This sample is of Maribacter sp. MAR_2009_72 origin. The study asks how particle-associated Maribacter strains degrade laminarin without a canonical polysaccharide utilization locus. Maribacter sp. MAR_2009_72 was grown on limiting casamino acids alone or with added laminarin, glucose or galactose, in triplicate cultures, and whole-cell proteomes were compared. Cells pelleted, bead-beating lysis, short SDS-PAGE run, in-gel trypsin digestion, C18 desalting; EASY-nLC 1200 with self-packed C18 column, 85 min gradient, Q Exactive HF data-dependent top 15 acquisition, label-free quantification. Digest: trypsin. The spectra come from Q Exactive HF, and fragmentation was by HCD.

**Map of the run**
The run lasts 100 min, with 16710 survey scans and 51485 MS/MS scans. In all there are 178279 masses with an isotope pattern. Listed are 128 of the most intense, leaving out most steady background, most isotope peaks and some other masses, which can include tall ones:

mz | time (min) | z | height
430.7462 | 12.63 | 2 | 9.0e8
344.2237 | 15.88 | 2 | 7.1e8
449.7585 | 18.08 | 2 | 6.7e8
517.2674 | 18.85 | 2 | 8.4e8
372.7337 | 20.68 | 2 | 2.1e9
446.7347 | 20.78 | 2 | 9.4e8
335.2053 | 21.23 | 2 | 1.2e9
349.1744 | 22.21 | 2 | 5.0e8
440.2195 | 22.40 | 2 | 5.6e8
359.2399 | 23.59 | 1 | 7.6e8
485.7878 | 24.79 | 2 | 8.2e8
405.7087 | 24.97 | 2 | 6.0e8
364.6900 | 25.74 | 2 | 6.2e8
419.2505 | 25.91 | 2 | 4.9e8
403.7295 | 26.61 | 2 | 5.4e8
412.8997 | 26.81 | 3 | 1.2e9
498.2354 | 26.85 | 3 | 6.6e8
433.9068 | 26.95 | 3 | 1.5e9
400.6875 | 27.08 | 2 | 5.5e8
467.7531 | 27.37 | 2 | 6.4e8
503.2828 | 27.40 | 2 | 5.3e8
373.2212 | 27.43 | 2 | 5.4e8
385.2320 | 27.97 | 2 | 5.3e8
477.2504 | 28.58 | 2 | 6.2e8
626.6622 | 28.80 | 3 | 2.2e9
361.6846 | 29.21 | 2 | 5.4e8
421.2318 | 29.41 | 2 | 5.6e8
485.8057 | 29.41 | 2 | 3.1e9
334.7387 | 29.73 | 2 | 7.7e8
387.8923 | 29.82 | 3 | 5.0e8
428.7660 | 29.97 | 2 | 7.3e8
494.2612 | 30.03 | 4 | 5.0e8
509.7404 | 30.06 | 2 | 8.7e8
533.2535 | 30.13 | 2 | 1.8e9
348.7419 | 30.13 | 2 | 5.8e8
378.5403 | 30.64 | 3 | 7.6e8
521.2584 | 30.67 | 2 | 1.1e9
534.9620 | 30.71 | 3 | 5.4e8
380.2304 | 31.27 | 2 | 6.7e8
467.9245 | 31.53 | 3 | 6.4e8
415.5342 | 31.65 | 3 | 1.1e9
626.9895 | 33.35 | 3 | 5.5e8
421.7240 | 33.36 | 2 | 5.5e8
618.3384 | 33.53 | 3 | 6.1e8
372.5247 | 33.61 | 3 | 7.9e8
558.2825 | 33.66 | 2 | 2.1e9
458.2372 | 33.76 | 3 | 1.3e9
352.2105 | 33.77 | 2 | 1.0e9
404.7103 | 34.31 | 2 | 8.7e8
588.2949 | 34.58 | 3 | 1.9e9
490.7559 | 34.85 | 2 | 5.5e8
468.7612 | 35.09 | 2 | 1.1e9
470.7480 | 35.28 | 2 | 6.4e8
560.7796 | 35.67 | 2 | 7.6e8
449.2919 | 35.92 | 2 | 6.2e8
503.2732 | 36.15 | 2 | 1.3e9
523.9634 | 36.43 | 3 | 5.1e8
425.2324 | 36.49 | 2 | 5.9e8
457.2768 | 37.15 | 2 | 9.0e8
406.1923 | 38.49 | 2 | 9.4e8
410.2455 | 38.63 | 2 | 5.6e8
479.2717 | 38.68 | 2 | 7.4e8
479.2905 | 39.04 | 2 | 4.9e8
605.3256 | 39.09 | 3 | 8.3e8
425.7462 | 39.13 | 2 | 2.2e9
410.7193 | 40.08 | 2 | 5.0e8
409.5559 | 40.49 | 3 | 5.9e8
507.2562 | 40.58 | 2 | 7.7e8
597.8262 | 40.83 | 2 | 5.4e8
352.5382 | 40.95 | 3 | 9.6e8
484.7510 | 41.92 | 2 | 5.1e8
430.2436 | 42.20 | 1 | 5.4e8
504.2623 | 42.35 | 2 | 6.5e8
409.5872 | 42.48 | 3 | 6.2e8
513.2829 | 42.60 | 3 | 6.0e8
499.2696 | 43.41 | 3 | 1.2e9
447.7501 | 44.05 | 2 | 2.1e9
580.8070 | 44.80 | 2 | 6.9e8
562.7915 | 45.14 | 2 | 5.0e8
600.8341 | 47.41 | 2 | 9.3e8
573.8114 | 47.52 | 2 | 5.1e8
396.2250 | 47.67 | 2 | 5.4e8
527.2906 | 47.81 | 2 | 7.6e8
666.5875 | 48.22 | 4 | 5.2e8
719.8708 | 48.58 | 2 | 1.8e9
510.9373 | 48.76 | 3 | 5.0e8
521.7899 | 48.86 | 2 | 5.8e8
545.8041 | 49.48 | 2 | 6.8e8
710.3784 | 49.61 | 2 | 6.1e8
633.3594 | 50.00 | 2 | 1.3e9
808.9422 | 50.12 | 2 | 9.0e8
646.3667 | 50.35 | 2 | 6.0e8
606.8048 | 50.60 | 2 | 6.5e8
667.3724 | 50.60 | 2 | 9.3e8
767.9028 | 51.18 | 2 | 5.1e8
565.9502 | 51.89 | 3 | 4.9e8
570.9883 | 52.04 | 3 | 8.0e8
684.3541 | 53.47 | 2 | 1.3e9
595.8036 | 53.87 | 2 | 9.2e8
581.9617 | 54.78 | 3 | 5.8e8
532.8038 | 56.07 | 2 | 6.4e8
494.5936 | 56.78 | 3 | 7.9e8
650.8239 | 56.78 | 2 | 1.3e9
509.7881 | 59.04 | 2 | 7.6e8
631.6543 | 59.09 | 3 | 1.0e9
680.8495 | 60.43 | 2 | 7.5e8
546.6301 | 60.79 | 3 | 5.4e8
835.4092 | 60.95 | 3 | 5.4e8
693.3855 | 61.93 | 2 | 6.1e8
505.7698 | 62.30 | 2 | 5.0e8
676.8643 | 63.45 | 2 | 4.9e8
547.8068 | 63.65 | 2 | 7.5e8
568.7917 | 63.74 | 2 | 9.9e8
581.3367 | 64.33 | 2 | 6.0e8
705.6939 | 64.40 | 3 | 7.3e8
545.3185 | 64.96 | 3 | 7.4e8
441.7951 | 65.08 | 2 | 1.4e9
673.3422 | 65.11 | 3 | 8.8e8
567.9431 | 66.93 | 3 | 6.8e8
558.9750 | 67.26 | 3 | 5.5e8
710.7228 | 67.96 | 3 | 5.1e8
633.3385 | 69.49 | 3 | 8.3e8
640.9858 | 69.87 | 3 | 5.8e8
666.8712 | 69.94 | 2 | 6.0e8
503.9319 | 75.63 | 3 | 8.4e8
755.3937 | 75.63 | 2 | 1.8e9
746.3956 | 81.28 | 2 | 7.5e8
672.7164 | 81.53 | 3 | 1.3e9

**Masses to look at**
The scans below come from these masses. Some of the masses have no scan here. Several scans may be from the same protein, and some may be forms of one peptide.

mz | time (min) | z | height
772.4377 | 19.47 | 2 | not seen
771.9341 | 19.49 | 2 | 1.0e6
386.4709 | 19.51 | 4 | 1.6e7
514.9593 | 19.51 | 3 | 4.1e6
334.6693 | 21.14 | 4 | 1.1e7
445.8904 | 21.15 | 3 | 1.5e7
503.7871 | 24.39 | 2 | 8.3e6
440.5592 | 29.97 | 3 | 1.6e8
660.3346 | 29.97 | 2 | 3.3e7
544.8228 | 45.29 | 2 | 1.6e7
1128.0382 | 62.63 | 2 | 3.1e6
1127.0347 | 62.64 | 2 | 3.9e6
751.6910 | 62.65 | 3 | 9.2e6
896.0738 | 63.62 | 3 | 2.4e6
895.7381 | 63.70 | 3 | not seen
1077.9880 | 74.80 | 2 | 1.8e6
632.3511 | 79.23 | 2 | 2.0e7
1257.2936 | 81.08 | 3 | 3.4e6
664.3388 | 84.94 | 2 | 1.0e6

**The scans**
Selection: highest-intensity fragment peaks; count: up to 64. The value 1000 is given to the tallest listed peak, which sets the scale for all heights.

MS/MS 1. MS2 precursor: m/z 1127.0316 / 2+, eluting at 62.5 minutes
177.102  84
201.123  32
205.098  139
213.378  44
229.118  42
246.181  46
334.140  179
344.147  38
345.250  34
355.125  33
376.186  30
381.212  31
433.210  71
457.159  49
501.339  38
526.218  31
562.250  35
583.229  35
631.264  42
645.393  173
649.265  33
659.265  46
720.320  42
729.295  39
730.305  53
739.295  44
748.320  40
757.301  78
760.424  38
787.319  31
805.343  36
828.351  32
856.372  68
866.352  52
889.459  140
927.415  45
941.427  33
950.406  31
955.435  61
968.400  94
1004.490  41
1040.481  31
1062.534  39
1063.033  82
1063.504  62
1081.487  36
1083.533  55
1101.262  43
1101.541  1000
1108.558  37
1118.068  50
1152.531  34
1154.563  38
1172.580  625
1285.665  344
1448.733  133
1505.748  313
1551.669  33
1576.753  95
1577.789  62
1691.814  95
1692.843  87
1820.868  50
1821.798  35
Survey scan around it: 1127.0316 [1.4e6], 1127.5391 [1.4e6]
Matches:
- GFEVEDAGYLAPDEDGSGVVVK 99%
Assigned peaks: 177.102 [a2] | 201.123 [internal-EV-CO] | 205.098 [b2] | 229.118 [internal-EV] | 246.181 [y2] | 334.140 [b3] | 344.147 [internal-VED] | 345.250 [y3] | 376.186 [internal-FEV] | 433.210 [b4] | 457.159 [internal-PDED] | 501.339 [y5] | 562.250 [b5] | 645.393 [y7] | 659.265 [b6-H2O] | 720.320 [a7] | 730.305 [b7-H2O] | 748.320 [b7] | 760.424 [y8] | 787.319 [b8-H2O] | 805.343 [b8] | 889.459 [y9] | 968.400 [b9] | 1004.490 [y10] | 1081.487 [b10] | 1083.533 [y11-H2O] | 1101.541 [y11] | 1152.531 [b11] | 1154.563 [y12-H2O] | 1172.580 [y12] | 1285.665 [y13] | 1448.733 [y14] | 1505.748 [y15] | 1691.814 [y17] | 1820.868 [y18]

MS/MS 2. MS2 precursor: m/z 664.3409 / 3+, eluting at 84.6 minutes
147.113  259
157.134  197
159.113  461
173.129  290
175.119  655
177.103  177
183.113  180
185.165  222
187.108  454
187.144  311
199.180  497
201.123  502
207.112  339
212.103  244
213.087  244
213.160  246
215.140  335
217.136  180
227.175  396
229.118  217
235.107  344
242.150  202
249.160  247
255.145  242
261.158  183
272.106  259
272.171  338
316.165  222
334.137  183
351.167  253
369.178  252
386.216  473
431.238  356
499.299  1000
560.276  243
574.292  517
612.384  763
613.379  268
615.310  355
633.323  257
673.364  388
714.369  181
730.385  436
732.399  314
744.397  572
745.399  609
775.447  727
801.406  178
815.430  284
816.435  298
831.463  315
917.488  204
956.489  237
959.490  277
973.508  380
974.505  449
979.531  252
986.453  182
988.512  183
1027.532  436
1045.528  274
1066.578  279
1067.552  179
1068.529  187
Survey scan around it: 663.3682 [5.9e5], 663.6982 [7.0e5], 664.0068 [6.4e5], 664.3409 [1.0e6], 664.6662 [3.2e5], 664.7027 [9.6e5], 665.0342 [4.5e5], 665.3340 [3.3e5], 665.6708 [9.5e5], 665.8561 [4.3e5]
Matches: not identified

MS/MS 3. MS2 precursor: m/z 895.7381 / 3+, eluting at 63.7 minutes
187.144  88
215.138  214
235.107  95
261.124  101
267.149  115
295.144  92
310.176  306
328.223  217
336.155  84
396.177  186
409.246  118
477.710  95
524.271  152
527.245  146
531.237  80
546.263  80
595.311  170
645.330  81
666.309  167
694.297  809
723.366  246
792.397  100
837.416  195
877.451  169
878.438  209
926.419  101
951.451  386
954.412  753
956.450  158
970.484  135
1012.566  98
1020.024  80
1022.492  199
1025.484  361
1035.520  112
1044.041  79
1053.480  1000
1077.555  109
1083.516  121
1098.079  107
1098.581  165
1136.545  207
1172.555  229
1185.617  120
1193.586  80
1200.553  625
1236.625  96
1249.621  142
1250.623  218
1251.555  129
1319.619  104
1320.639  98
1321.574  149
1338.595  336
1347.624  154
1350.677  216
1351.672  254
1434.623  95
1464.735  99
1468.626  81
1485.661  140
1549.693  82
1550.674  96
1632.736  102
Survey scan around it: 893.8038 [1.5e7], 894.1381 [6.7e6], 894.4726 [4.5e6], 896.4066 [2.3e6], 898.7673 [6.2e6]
Matches:
- RGEMGYPYVFFSDNANNGAADVYK 99%
Assigned peaks: 235.107 [internal-FS] | 261.124 [internal-YP] | 267.149 [internal-FF-CO] | 295.144 [internal-FF] | 310.176 [y2] | 396.177 [b7++] | 409.246 [y3] | 477.710 [b8++] | 524.271 [y4] | 527.245 [b9++] | 531.237 [b5] | 595.311 [y5] | 694.297 [b6] | 723.366 [y7] | 837.416 [y8] | 926.419 [a8] | 951.451 [y9] | 954.412 [b8] | 1022.492 [y10] | 1025.484 [a9] | 1053.480 [b9] | 1136.545 [y11] | 1172.555 [a10] | 1200.553 [b10] | 1251.555 [y12] | 1319.619 [a11] | 1321.574 [y13-NH3] | 1338.595 [y13] | 1347.624 [b11] | 1468.626 [y14-NH3] | 1485.661 [y14] | 1549.693 [b13] | 1632.736 [y15]

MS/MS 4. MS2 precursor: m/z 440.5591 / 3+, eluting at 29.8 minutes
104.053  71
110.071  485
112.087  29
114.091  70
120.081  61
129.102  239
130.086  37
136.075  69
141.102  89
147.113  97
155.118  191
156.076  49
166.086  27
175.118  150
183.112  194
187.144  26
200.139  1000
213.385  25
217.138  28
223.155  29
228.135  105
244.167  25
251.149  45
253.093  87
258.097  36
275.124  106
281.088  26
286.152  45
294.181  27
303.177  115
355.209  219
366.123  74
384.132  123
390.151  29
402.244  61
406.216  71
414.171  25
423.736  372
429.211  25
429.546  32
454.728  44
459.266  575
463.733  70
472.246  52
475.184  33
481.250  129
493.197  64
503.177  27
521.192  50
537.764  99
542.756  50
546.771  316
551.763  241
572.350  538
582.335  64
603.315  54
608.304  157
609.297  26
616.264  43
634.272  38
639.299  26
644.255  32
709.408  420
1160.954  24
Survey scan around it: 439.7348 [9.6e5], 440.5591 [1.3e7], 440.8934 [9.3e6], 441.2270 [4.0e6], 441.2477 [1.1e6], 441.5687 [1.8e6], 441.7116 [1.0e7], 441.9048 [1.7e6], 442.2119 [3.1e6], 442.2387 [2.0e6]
Matches:
- NIMDHHLGVGAR 99%
Assigned peaks: 104.053 [M immonium] | 110.071 [H immonium] | 112.087 [R-NH3 immonium] | 175.118 [y1] | 200.139 [a2] | 223.155 [internal-HL-CO] | 228.135 [b2] | 251.149 [internal-HL] | 253.093 [internal-DH] | 275.124 [internal-HH] | 286.152 [y3-NH3] | 303.177 [y3] | 355.209 [y7++] | 384.132 [internal-MDH] | 390.151 [internal-DHH] | 402.244 [y4] | 423.736 [y8++] | 459.266 [y5] | 472.246 [y9-H2O++] | 481.250 [y9++] | 521.192 [internal-MDHH] | 537.764 [b10++] | 546.771 [y10++] | 572.350 [y6] | 603.315 [y11++] | 709.408 [y7]

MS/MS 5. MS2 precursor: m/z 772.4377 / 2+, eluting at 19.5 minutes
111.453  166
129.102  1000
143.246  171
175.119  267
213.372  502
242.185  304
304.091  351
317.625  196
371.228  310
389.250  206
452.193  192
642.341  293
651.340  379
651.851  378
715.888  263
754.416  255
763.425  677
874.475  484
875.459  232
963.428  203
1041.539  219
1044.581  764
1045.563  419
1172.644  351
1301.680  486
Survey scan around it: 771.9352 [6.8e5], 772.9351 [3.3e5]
Matches:
- LKEQGINKNELTR picked at isotope +1 99%
Assigned peaks: 175.119 [y1] | 242.185 [b2] | 371.228 [b3] | 389.250 [y3] | 642.341 [y11-H2O++] | 651.340 [y11++] | 763.425 [precursor-NH3++] | 874.475 [y7] | 1044.581 [y9] | 1172.644 [y10] | 1301.680 [y11]

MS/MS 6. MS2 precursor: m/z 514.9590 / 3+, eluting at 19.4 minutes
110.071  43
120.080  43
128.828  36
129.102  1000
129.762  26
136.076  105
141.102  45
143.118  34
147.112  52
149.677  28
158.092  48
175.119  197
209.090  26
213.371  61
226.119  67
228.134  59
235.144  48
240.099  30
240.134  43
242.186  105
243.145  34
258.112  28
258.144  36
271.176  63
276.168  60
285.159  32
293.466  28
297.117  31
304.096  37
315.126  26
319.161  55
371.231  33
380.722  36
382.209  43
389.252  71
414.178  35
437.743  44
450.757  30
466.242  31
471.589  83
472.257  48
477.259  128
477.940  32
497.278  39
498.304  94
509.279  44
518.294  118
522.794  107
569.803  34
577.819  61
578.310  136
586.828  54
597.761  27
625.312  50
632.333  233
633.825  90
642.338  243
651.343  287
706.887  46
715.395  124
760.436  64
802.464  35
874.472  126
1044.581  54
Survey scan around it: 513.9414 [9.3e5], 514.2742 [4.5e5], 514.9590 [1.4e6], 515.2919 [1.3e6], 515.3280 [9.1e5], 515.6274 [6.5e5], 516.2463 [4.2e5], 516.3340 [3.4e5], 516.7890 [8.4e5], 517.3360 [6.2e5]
Matches:
- LKEQGINKNELTR 99%
Assigned peaks: 158.092 [y1-NH3] | 175.119 [y1] | 228.134 [internal-IN] | 240.134 [internal-KE-H2O] | 242.186 [b2] | 243.145 [internal-NK] | 258.144 [internal-KE] | 276.168 [y2] | 285.159 [internal-GIN] | 371.231 [b3] | 380.722 [y6++] | 389.252 [y3] | 437.743 [y7++] | 509.279 [precursor-NH3+++] | 518.294 [y4] | 522.794 [y9++] | 577.819 [b10++] | 578.310 [y10-NH3++] | 586.828 [y10++] | 632.333 [y5] | 642.338 [y11-H2O++] | 651.343 [y11++] | 706.887 [y12-NH3++] | 715.395 [y12++] | 760.436 [y6] | 874.472 [y7] | 1044.581 [y9]

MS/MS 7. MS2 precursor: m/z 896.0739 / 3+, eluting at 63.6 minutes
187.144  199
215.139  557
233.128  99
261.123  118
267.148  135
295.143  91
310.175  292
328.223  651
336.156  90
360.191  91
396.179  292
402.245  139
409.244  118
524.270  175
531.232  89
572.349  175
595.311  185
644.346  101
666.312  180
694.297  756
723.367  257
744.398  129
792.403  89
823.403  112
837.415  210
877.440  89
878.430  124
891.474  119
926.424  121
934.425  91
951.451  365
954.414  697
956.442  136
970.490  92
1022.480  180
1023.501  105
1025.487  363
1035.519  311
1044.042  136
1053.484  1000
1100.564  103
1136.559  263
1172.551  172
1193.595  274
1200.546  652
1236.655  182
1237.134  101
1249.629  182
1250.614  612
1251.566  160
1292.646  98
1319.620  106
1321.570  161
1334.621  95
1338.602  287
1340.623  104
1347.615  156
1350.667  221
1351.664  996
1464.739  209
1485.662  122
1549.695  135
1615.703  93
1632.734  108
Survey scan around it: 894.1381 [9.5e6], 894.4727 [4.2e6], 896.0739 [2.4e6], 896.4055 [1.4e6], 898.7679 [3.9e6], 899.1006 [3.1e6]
Matches:
- RGEMGYPYVFFSDNANNGAADVYK picked at isotope +1 99%
Assigned peaks: 233.128 [internal-YP-CO] | 261.123 [internal-YP] | 267.148 [internal-FF-CO] | 295.143 [internal-FF] | 310.175 [y2] | 360.191 [internal-PYV] | 396.179 [b7++] | 409.244 [y3] | 524.270 [y4] | 531.232 [b5] | 595.311 [y5] | 694.297 [b6] | 723.367 [y7] | 837.415 [y8] | 926.424 [a8] | 934.425 [y9-NH3] | 951.451 [y9] | 954.414 [b8] | 1022.480 [y10] | 1025.487 [a9] | 1053.484 [b9] | 1172.551 [a10] | 1200.546 [b10] | 1251.566 [y12] | 1319.620 [a11] | 1321.570 [y13-NH3] | 1338.602 [y13] | 1347.615 [b11] | 1485.662 [y14] | 1549.695 [b13] | 1615.703 [y15-NH3] | 1632.734 [y15]

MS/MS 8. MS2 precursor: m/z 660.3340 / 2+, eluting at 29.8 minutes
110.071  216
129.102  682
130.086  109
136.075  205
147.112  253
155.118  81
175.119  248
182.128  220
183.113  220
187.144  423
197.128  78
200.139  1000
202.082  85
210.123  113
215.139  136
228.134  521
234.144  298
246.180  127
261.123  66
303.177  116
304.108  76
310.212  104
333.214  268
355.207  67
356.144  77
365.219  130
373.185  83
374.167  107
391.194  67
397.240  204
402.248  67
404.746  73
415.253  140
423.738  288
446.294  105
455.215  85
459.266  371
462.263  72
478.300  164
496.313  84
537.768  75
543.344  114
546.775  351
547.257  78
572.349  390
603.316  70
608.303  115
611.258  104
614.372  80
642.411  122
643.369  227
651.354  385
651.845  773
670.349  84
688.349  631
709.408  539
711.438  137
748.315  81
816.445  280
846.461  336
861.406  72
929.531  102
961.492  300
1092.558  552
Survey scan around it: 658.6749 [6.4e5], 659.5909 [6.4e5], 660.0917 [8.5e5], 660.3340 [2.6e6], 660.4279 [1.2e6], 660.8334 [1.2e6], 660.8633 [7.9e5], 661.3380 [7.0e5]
Same neutral mass as scan 4, in a different charge state and at about the same time. Recurring here: scan 4's y4, y5, y6, y7, y7++, y8++, y10++ and y11++.
Matches:
- NIMDHHLGVGAR 99%
Assigned peaks: 110.071 [H immonium] | 175.119 [y1] | 200.139 [a2] | 210.123 [b2-H2O] | 228.134 [b2] | 303.177 [y3] | 355.207 [y7++] | 402.248 [y4] | 423.738 [y8++] | 459.266 [y5] | 537.768 [b10++] | 546.775 [y10++] | 572.349 [y6] | 603.316 [y11++] | 611.258 [b5] | 709.408 [y7] | 748.315 [b6] | 846.461 [y8] | 861.406 [b7] | 961.492 [y9]

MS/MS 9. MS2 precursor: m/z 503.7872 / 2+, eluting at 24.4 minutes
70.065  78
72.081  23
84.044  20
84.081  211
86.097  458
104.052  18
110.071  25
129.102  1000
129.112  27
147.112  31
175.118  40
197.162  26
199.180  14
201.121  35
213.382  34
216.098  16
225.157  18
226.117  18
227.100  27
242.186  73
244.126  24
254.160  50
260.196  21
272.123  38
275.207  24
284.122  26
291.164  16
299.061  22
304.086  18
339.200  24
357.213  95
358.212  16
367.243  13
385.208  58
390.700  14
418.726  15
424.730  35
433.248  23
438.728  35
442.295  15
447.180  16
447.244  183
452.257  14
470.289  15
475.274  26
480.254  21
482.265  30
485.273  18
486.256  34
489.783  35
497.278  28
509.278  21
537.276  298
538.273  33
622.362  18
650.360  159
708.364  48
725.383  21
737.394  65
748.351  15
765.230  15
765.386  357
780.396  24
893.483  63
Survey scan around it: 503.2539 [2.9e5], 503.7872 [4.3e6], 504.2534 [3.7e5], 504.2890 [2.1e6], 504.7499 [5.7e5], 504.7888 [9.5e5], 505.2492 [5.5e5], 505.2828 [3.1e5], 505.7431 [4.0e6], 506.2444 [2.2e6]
Matches:
- IKDLENFK 35%
- something else 65%
Protein: Catalase (SAMN05192545_1390, A0ABY0UC90, Maribacter dokdonensis), if the peptide is right
Assigned peaks: 84.044 [E-H2O immonium] | 84.081 [K-NH3 immonium] | 86.097 [L/I immonium] | 129.102 [y1-H2O] | 147.112 [y1] | 225.157 [b2-NH3] | 242.186 [b2] | 291.164 [b5-H2O++] | 339.200 [b3-H2O] | 357.213 [b3] | 438.728 [y7-NH3++] | 447.244 [y7++] | 470.289 [b4] | 537.276 [y4] | 650.360 [y5] | 748.351 [y6-NH3] | 765.386 [y6] | 893.483 [y7]

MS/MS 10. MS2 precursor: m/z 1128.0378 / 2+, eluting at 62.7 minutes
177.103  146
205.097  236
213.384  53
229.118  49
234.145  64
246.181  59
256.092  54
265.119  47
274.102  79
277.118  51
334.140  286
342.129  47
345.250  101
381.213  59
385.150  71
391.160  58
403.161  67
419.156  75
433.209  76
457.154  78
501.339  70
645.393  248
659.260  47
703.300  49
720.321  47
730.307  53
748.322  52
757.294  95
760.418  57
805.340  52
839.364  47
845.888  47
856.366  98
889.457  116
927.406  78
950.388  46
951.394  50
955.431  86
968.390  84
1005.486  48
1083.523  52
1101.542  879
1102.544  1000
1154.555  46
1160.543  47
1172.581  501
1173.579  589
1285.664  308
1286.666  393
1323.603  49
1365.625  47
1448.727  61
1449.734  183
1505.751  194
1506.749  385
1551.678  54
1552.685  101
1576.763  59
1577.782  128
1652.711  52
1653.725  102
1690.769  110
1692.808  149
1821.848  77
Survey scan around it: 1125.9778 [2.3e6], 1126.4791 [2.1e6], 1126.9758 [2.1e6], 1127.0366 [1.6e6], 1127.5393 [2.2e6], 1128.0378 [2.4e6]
Matches:
- GFEVEDAGYLAPDEDGSGVVVK picked at isotope +2 99%
Assigned peaks: 177.103 [a2] | 205.097 [b2] | 229.118 [internal-EV] | 246.181 [y2] | 277.118 [internal-FE] | 334.140 [b3] | 342.129 [internal-PDE] | 345.250 [y3] | 433.209 [b4] | 457.154 [internal-PDED] | 501.339 [y5] | 645.393 [y7] | 720.321 [a7] | 730.307 [b7-H2O] | 748.322 [b7] | 760.418 [y8] | 805.340 [b8] | 889.457 [y9] | 950.388 [b9-H2O] | 951.394 [b9-H2O 13C] | 1083.523 [y11-H2O] | 1101.542 [y11] | 1102.544 [y11 13C] | 1172.581 [y12] | 1173.579 [y12 13C] | 1285.664 [y13] | 1286.666 [y13 13C] | 1448.727 [y14] | 1449.734 [y14 13C] | 1505.751 [y15] | 1506.749 [y15 13C]

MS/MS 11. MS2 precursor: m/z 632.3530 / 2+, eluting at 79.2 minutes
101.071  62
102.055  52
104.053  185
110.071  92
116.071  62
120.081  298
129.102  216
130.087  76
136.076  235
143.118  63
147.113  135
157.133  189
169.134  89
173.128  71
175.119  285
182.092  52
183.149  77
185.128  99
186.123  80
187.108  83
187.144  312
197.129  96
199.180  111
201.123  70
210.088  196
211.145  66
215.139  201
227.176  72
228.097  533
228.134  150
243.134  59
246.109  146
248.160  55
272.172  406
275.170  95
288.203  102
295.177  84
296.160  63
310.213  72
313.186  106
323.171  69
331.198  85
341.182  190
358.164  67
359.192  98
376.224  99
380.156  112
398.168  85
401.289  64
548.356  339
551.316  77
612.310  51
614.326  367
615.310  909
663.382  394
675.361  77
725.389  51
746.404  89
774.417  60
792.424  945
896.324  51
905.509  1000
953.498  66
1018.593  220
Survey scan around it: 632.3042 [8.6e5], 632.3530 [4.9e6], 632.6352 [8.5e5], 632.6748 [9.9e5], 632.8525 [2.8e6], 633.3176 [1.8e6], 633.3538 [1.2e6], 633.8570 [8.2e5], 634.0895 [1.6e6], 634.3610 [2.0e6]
Matches:
- GSTLLEDFLLR 99%
Protein: Catalase (SAMN05192545_1390, A0ABY0UC90, Maribacter dokdonensis)
Assigned peaks: 102.055 [E immonium] | 120.081 [F immonium] | 175.119 [y1] | 187.144 [internal-TL-CO] | 197.129 [internal-TL-H2O] | 199.180 [internal-LL-CO] | 215.139 [internal-TL] | 227.176 [internal-LL] | 228.097 [b3-H2O] | 243.134 [internal-LE] | 246.109 [b3] | 288.203 [y2] | 331.198 [a4] | 341.182 [b4-H2O] | 358.164 [internal-LED] | 359.192 [b4] | 401.289 [y3] | 548.356 [y4] | 551.316 [y9-H2O++] | 663.382 [y5] | 774.417 [y6-H2O] | 792.424 [y6] | 905.509 [y7] | 1018.593 [y8]

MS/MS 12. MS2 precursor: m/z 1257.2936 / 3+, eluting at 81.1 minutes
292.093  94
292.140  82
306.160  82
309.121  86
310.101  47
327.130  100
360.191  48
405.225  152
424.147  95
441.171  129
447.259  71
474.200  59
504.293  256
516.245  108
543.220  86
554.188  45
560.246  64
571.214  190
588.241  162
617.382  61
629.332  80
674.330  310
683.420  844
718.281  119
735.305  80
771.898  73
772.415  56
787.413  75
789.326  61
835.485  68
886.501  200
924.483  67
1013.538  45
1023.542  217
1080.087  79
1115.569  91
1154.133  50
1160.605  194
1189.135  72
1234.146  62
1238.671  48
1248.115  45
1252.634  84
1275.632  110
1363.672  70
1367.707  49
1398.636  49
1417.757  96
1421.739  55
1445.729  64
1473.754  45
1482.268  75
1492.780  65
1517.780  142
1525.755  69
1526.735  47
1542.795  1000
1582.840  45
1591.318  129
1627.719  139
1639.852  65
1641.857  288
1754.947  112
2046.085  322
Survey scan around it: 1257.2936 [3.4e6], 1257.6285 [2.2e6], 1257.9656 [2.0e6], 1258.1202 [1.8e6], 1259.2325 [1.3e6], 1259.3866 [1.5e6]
Matches:
- NPDNFFAETEQVAFLPGHIVPGIDFTNDPLLQGR picked at isotope +1 99%
Protein: Catalase (SAMN05192545_1390, A0ABY0UC90, Maribacter dokdonensis)
Assigned peaks: 292.140 [internal-PGH] | 309.121 [b3-H2O] | 310.101 [b3-NH3] | 327.130 [b3] | 405.225 [internal-LPGH] | 424.147 [b4-NH3] | 441.171 [b4] | 474.200 [internal-PDNF] | 504.293 [internal-PGHIV] | 560.246 [a5] | 571.214 [b5-NH3] | 588.241 [b5] | 683.420 [y6] | 718.281 [b6-NH3] | 735.305 [b6] | 771.898 [y14++] | 789.326 [b7-NH3] | 1013.538 [y9] | 1023.542 [y19++] | 1080.087 [y20++] | 1160.605 [y10] | 1189.135 [y22++] | 1238.671 [y23++] | 1275.632 [y11] | 1417.757 [y26++] | 1445.729 [y13] | 1473.754 [y27-NH3++] | 1482.268 [y27++] | 1517.780 [y28++] | 1525.755 [y14-NH3] | 1542.795 [y14] | 1591.318 [y29++] | 1641.857 [y15] | 1754.947 [y16] | 2046.085 [y19]

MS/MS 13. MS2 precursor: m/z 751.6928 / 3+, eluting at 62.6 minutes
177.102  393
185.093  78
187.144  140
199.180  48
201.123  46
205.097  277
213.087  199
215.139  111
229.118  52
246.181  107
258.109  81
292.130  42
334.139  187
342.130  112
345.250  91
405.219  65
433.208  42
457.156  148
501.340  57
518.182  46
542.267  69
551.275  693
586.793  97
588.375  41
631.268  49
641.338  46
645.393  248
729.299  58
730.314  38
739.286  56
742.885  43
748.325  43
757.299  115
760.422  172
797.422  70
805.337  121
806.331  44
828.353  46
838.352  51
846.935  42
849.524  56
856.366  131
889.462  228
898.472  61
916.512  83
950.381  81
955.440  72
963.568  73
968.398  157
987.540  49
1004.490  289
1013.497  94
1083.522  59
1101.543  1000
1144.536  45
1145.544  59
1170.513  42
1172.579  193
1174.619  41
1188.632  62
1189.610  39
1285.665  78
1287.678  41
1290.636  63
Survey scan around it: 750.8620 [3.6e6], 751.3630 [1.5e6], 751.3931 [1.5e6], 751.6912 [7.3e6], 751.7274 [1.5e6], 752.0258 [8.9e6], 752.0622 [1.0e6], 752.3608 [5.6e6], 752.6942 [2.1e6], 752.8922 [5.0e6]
Same neutral mass as scan 1, at another charge and at about the same time. The peaks in common include that scan's y5, y7, y8, y9, y10, y11, y12 and y13.
Matches:
- GFEVEDAGYLAPDEDGSGVVVK 99%
Assigned peaks: 177.102 [a2] | 185.093 [internal-PD-CO] | 201.123 [internal-EV-CO] | 205.097 [b2] | 213.087 [internal-PD] | 229.118 [internal-EV] | 246.181 [y2] | 292.130 [internal-AGY] | 334.139 [b3] | 342.130 [internal-PDE] | 345.250 [y3] | 433.208 [b4] | 457.156 [internal-PDED] | 501.340 [y5] | 542.267 [y11-H2O++] | 551.275 [y11++] | 586.793 [y12++] | 588.375 [y6] | 645.393 [y7] | 760.422 [y8] | 805.337 [b8] | 889.462 [y9] | 950.381 [b9-H2O] | 968.398 [b9] | 1004.490 [y10] | 1083.522 [y11-H2O] | 1101.543 [y11] | 1172.579 [y12] | 1285.665 [y13]

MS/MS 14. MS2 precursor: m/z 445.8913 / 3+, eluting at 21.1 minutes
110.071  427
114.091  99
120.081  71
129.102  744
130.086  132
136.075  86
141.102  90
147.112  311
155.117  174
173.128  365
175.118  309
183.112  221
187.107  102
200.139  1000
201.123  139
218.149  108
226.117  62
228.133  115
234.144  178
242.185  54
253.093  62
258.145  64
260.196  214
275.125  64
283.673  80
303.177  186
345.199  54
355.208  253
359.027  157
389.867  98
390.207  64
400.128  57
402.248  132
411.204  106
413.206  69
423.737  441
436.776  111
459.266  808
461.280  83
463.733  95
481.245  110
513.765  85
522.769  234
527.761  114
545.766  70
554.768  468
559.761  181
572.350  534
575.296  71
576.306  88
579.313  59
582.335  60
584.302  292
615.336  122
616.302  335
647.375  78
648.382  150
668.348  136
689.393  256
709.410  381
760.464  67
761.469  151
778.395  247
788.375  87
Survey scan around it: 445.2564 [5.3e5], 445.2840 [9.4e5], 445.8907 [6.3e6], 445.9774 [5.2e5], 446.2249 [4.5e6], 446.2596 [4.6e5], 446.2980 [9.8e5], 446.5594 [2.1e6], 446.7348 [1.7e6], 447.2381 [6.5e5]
Against scan 4, the neutral mass is about 16.00 Da heavier. Shared peaks include scan 4's y3, y4, y5, y6, y7, y7++, y8++ and y9++. Moved by the same mass, divided by the ion's charge: that scan's y10++ to 554.768.
Matches:
- NIM(ox)DHHLGVGAR 99%
Assigned peaks: 110.071 [H immonium] | 175.118 [y1] | 200.139 [a2] | 228.133 [b2] | 253.093 [internal-DH] | 275.125 [internal-HH] | 303.177 [y3] | 355.208 [y7++] | 400.128 [internal-M(ox)DH] | 402.248 [y4] | 423.737 [y8++] | 459.266 [y5] | 481.245 [y9++] | 522.769 [y10-CH4SO++] | 554.768 [y10++] | 572.350 [y6] | 709.410 [y7]

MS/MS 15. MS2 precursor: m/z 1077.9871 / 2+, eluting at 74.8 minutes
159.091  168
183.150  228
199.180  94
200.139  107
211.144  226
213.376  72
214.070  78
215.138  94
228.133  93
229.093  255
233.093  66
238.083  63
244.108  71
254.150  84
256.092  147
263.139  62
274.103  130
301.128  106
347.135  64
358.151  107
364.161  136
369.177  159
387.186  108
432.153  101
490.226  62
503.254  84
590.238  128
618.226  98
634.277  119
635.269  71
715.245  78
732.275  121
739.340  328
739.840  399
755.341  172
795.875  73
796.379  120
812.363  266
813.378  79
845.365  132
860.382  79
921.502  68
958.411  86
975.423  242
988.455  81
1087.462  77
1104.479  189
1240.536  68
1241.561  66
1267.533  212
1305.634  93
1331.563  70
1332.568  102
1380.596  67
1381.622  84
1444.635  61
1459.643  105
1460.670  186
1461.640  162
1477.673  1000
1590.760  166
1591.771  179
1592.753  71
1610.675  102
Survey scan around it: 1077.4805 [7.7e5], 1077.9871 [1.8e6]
Matches: no confident match

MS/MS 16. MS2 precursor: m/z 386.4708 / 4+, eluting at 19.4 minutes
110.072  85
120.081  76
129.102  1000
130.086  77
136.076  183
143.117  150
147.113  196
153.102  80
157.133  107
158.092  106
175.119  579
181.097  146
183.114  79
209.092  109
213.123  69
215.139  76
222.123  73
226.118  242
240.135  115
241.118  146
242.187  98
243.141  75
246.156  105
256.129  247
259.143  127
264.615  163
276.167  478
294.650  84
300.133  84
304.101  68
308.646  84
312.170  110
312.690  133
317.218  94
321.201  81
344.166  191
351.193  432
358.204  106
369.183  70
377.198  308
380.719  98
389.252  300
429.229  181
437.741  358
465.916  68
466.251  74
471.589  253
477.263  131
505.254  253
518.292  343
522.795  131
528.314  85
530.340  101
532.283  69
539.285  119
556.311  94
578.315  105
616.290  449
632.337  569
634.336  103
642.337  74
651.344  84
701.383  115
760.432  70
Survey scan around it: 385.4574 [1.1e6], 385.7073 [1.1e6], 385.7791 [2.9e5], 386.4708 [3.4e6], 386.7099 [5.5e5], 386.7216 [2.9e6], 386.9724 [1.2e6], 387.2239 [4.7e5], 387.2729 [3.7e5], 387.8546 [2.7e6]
The same neutral mass as scan 6, in a different charge state and at about the same time. Recurring here: scan 6's y3, y4, y5, y6, y6++, y7++, y9++ and y11++.
Matches:
- LKEQGINKNELTR 99%
Assigned peaks: 158.092 [y1-NH3] | 175.119 [y1] | 242.187 [b2] | 259.143 [y2-NH3] | 276.167 [y2] | 380.719 [y6++] | 389.252 [y3] | 429.229 [y7-NH3++] | 437.741 [y7++] | 477.263 [y12+++] | 518.292 [y4] | 522.795 [y9++] | 528.314 [a5] | 539.285 [b5-NH3] | 556.311 [b5] | 578.315 [y10-NH3++] | 632.337 [y5] | 642.337 [y11-H2O++] | 651.344 [y11++] | 760.432 [y6]

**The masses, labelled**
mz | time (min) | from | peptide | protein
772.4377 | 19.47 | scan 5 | LKEQGINKNELTR picked at isotope +1 | -
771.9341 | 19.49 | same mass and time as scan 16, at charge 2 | LKEQGINKNELTR | -
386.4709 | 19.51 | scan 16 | LKEQGINKNELTR | -
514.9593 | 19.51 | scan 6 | LKEQGINKNELTR | -
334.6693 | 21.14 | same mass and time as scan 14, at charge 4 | NIM(ox)DHHLGVGAR | -
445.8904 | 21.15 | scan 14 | NIM(ox)DHHLGVGAR | -
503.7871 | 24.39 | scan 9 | IKDLENFK (only a guess) | Catalase (A0ABY0UC90), if the peptide is right
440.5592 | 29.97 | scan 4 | NIMDHHLGVGAR | -
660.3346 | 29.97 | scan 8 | NIMDHHLGVGAR | -
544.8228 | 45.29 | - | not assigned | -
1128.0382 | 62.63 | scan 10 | GFEVEDAGYLAPDEDGSGVVVK picked at isotope +2 | -
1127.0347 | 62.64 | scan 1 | GFEVEDAGYLAPDEDGSGVVVK | -
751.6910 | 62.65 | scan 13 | GFEVEDAGYLAPDEDGSGVVVK | -
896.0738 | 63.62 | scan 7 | RGEMGYPYVFFSDNANNGAADVYK picked at isotope +1 | -
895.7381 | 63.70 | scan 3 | RGEMGYPYVFFSDNANNGAADVYK | -
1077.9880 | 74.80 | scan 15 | not assigned | -
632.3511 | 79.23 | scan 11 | GSTLLEDFLLR | Catalase (A0ABY0UC90)
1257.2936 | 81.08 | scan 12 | NPDNFFAETEQVAFLPGHIVPGIDFTNDPLLQGR picked at isotope +1 | Catalase (A0ABY0UC90)
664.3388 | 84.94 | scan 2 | not assigned | -

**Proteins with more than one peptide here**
- Scans 11 and 12: 2 peptides of Catalase (SAMN05192545_1390, A0ABY0UC90, Maribacter dokdonensis). These scans cover residues 47-57 and 324-357 of its 709 residues. Scan 9 may belong here too.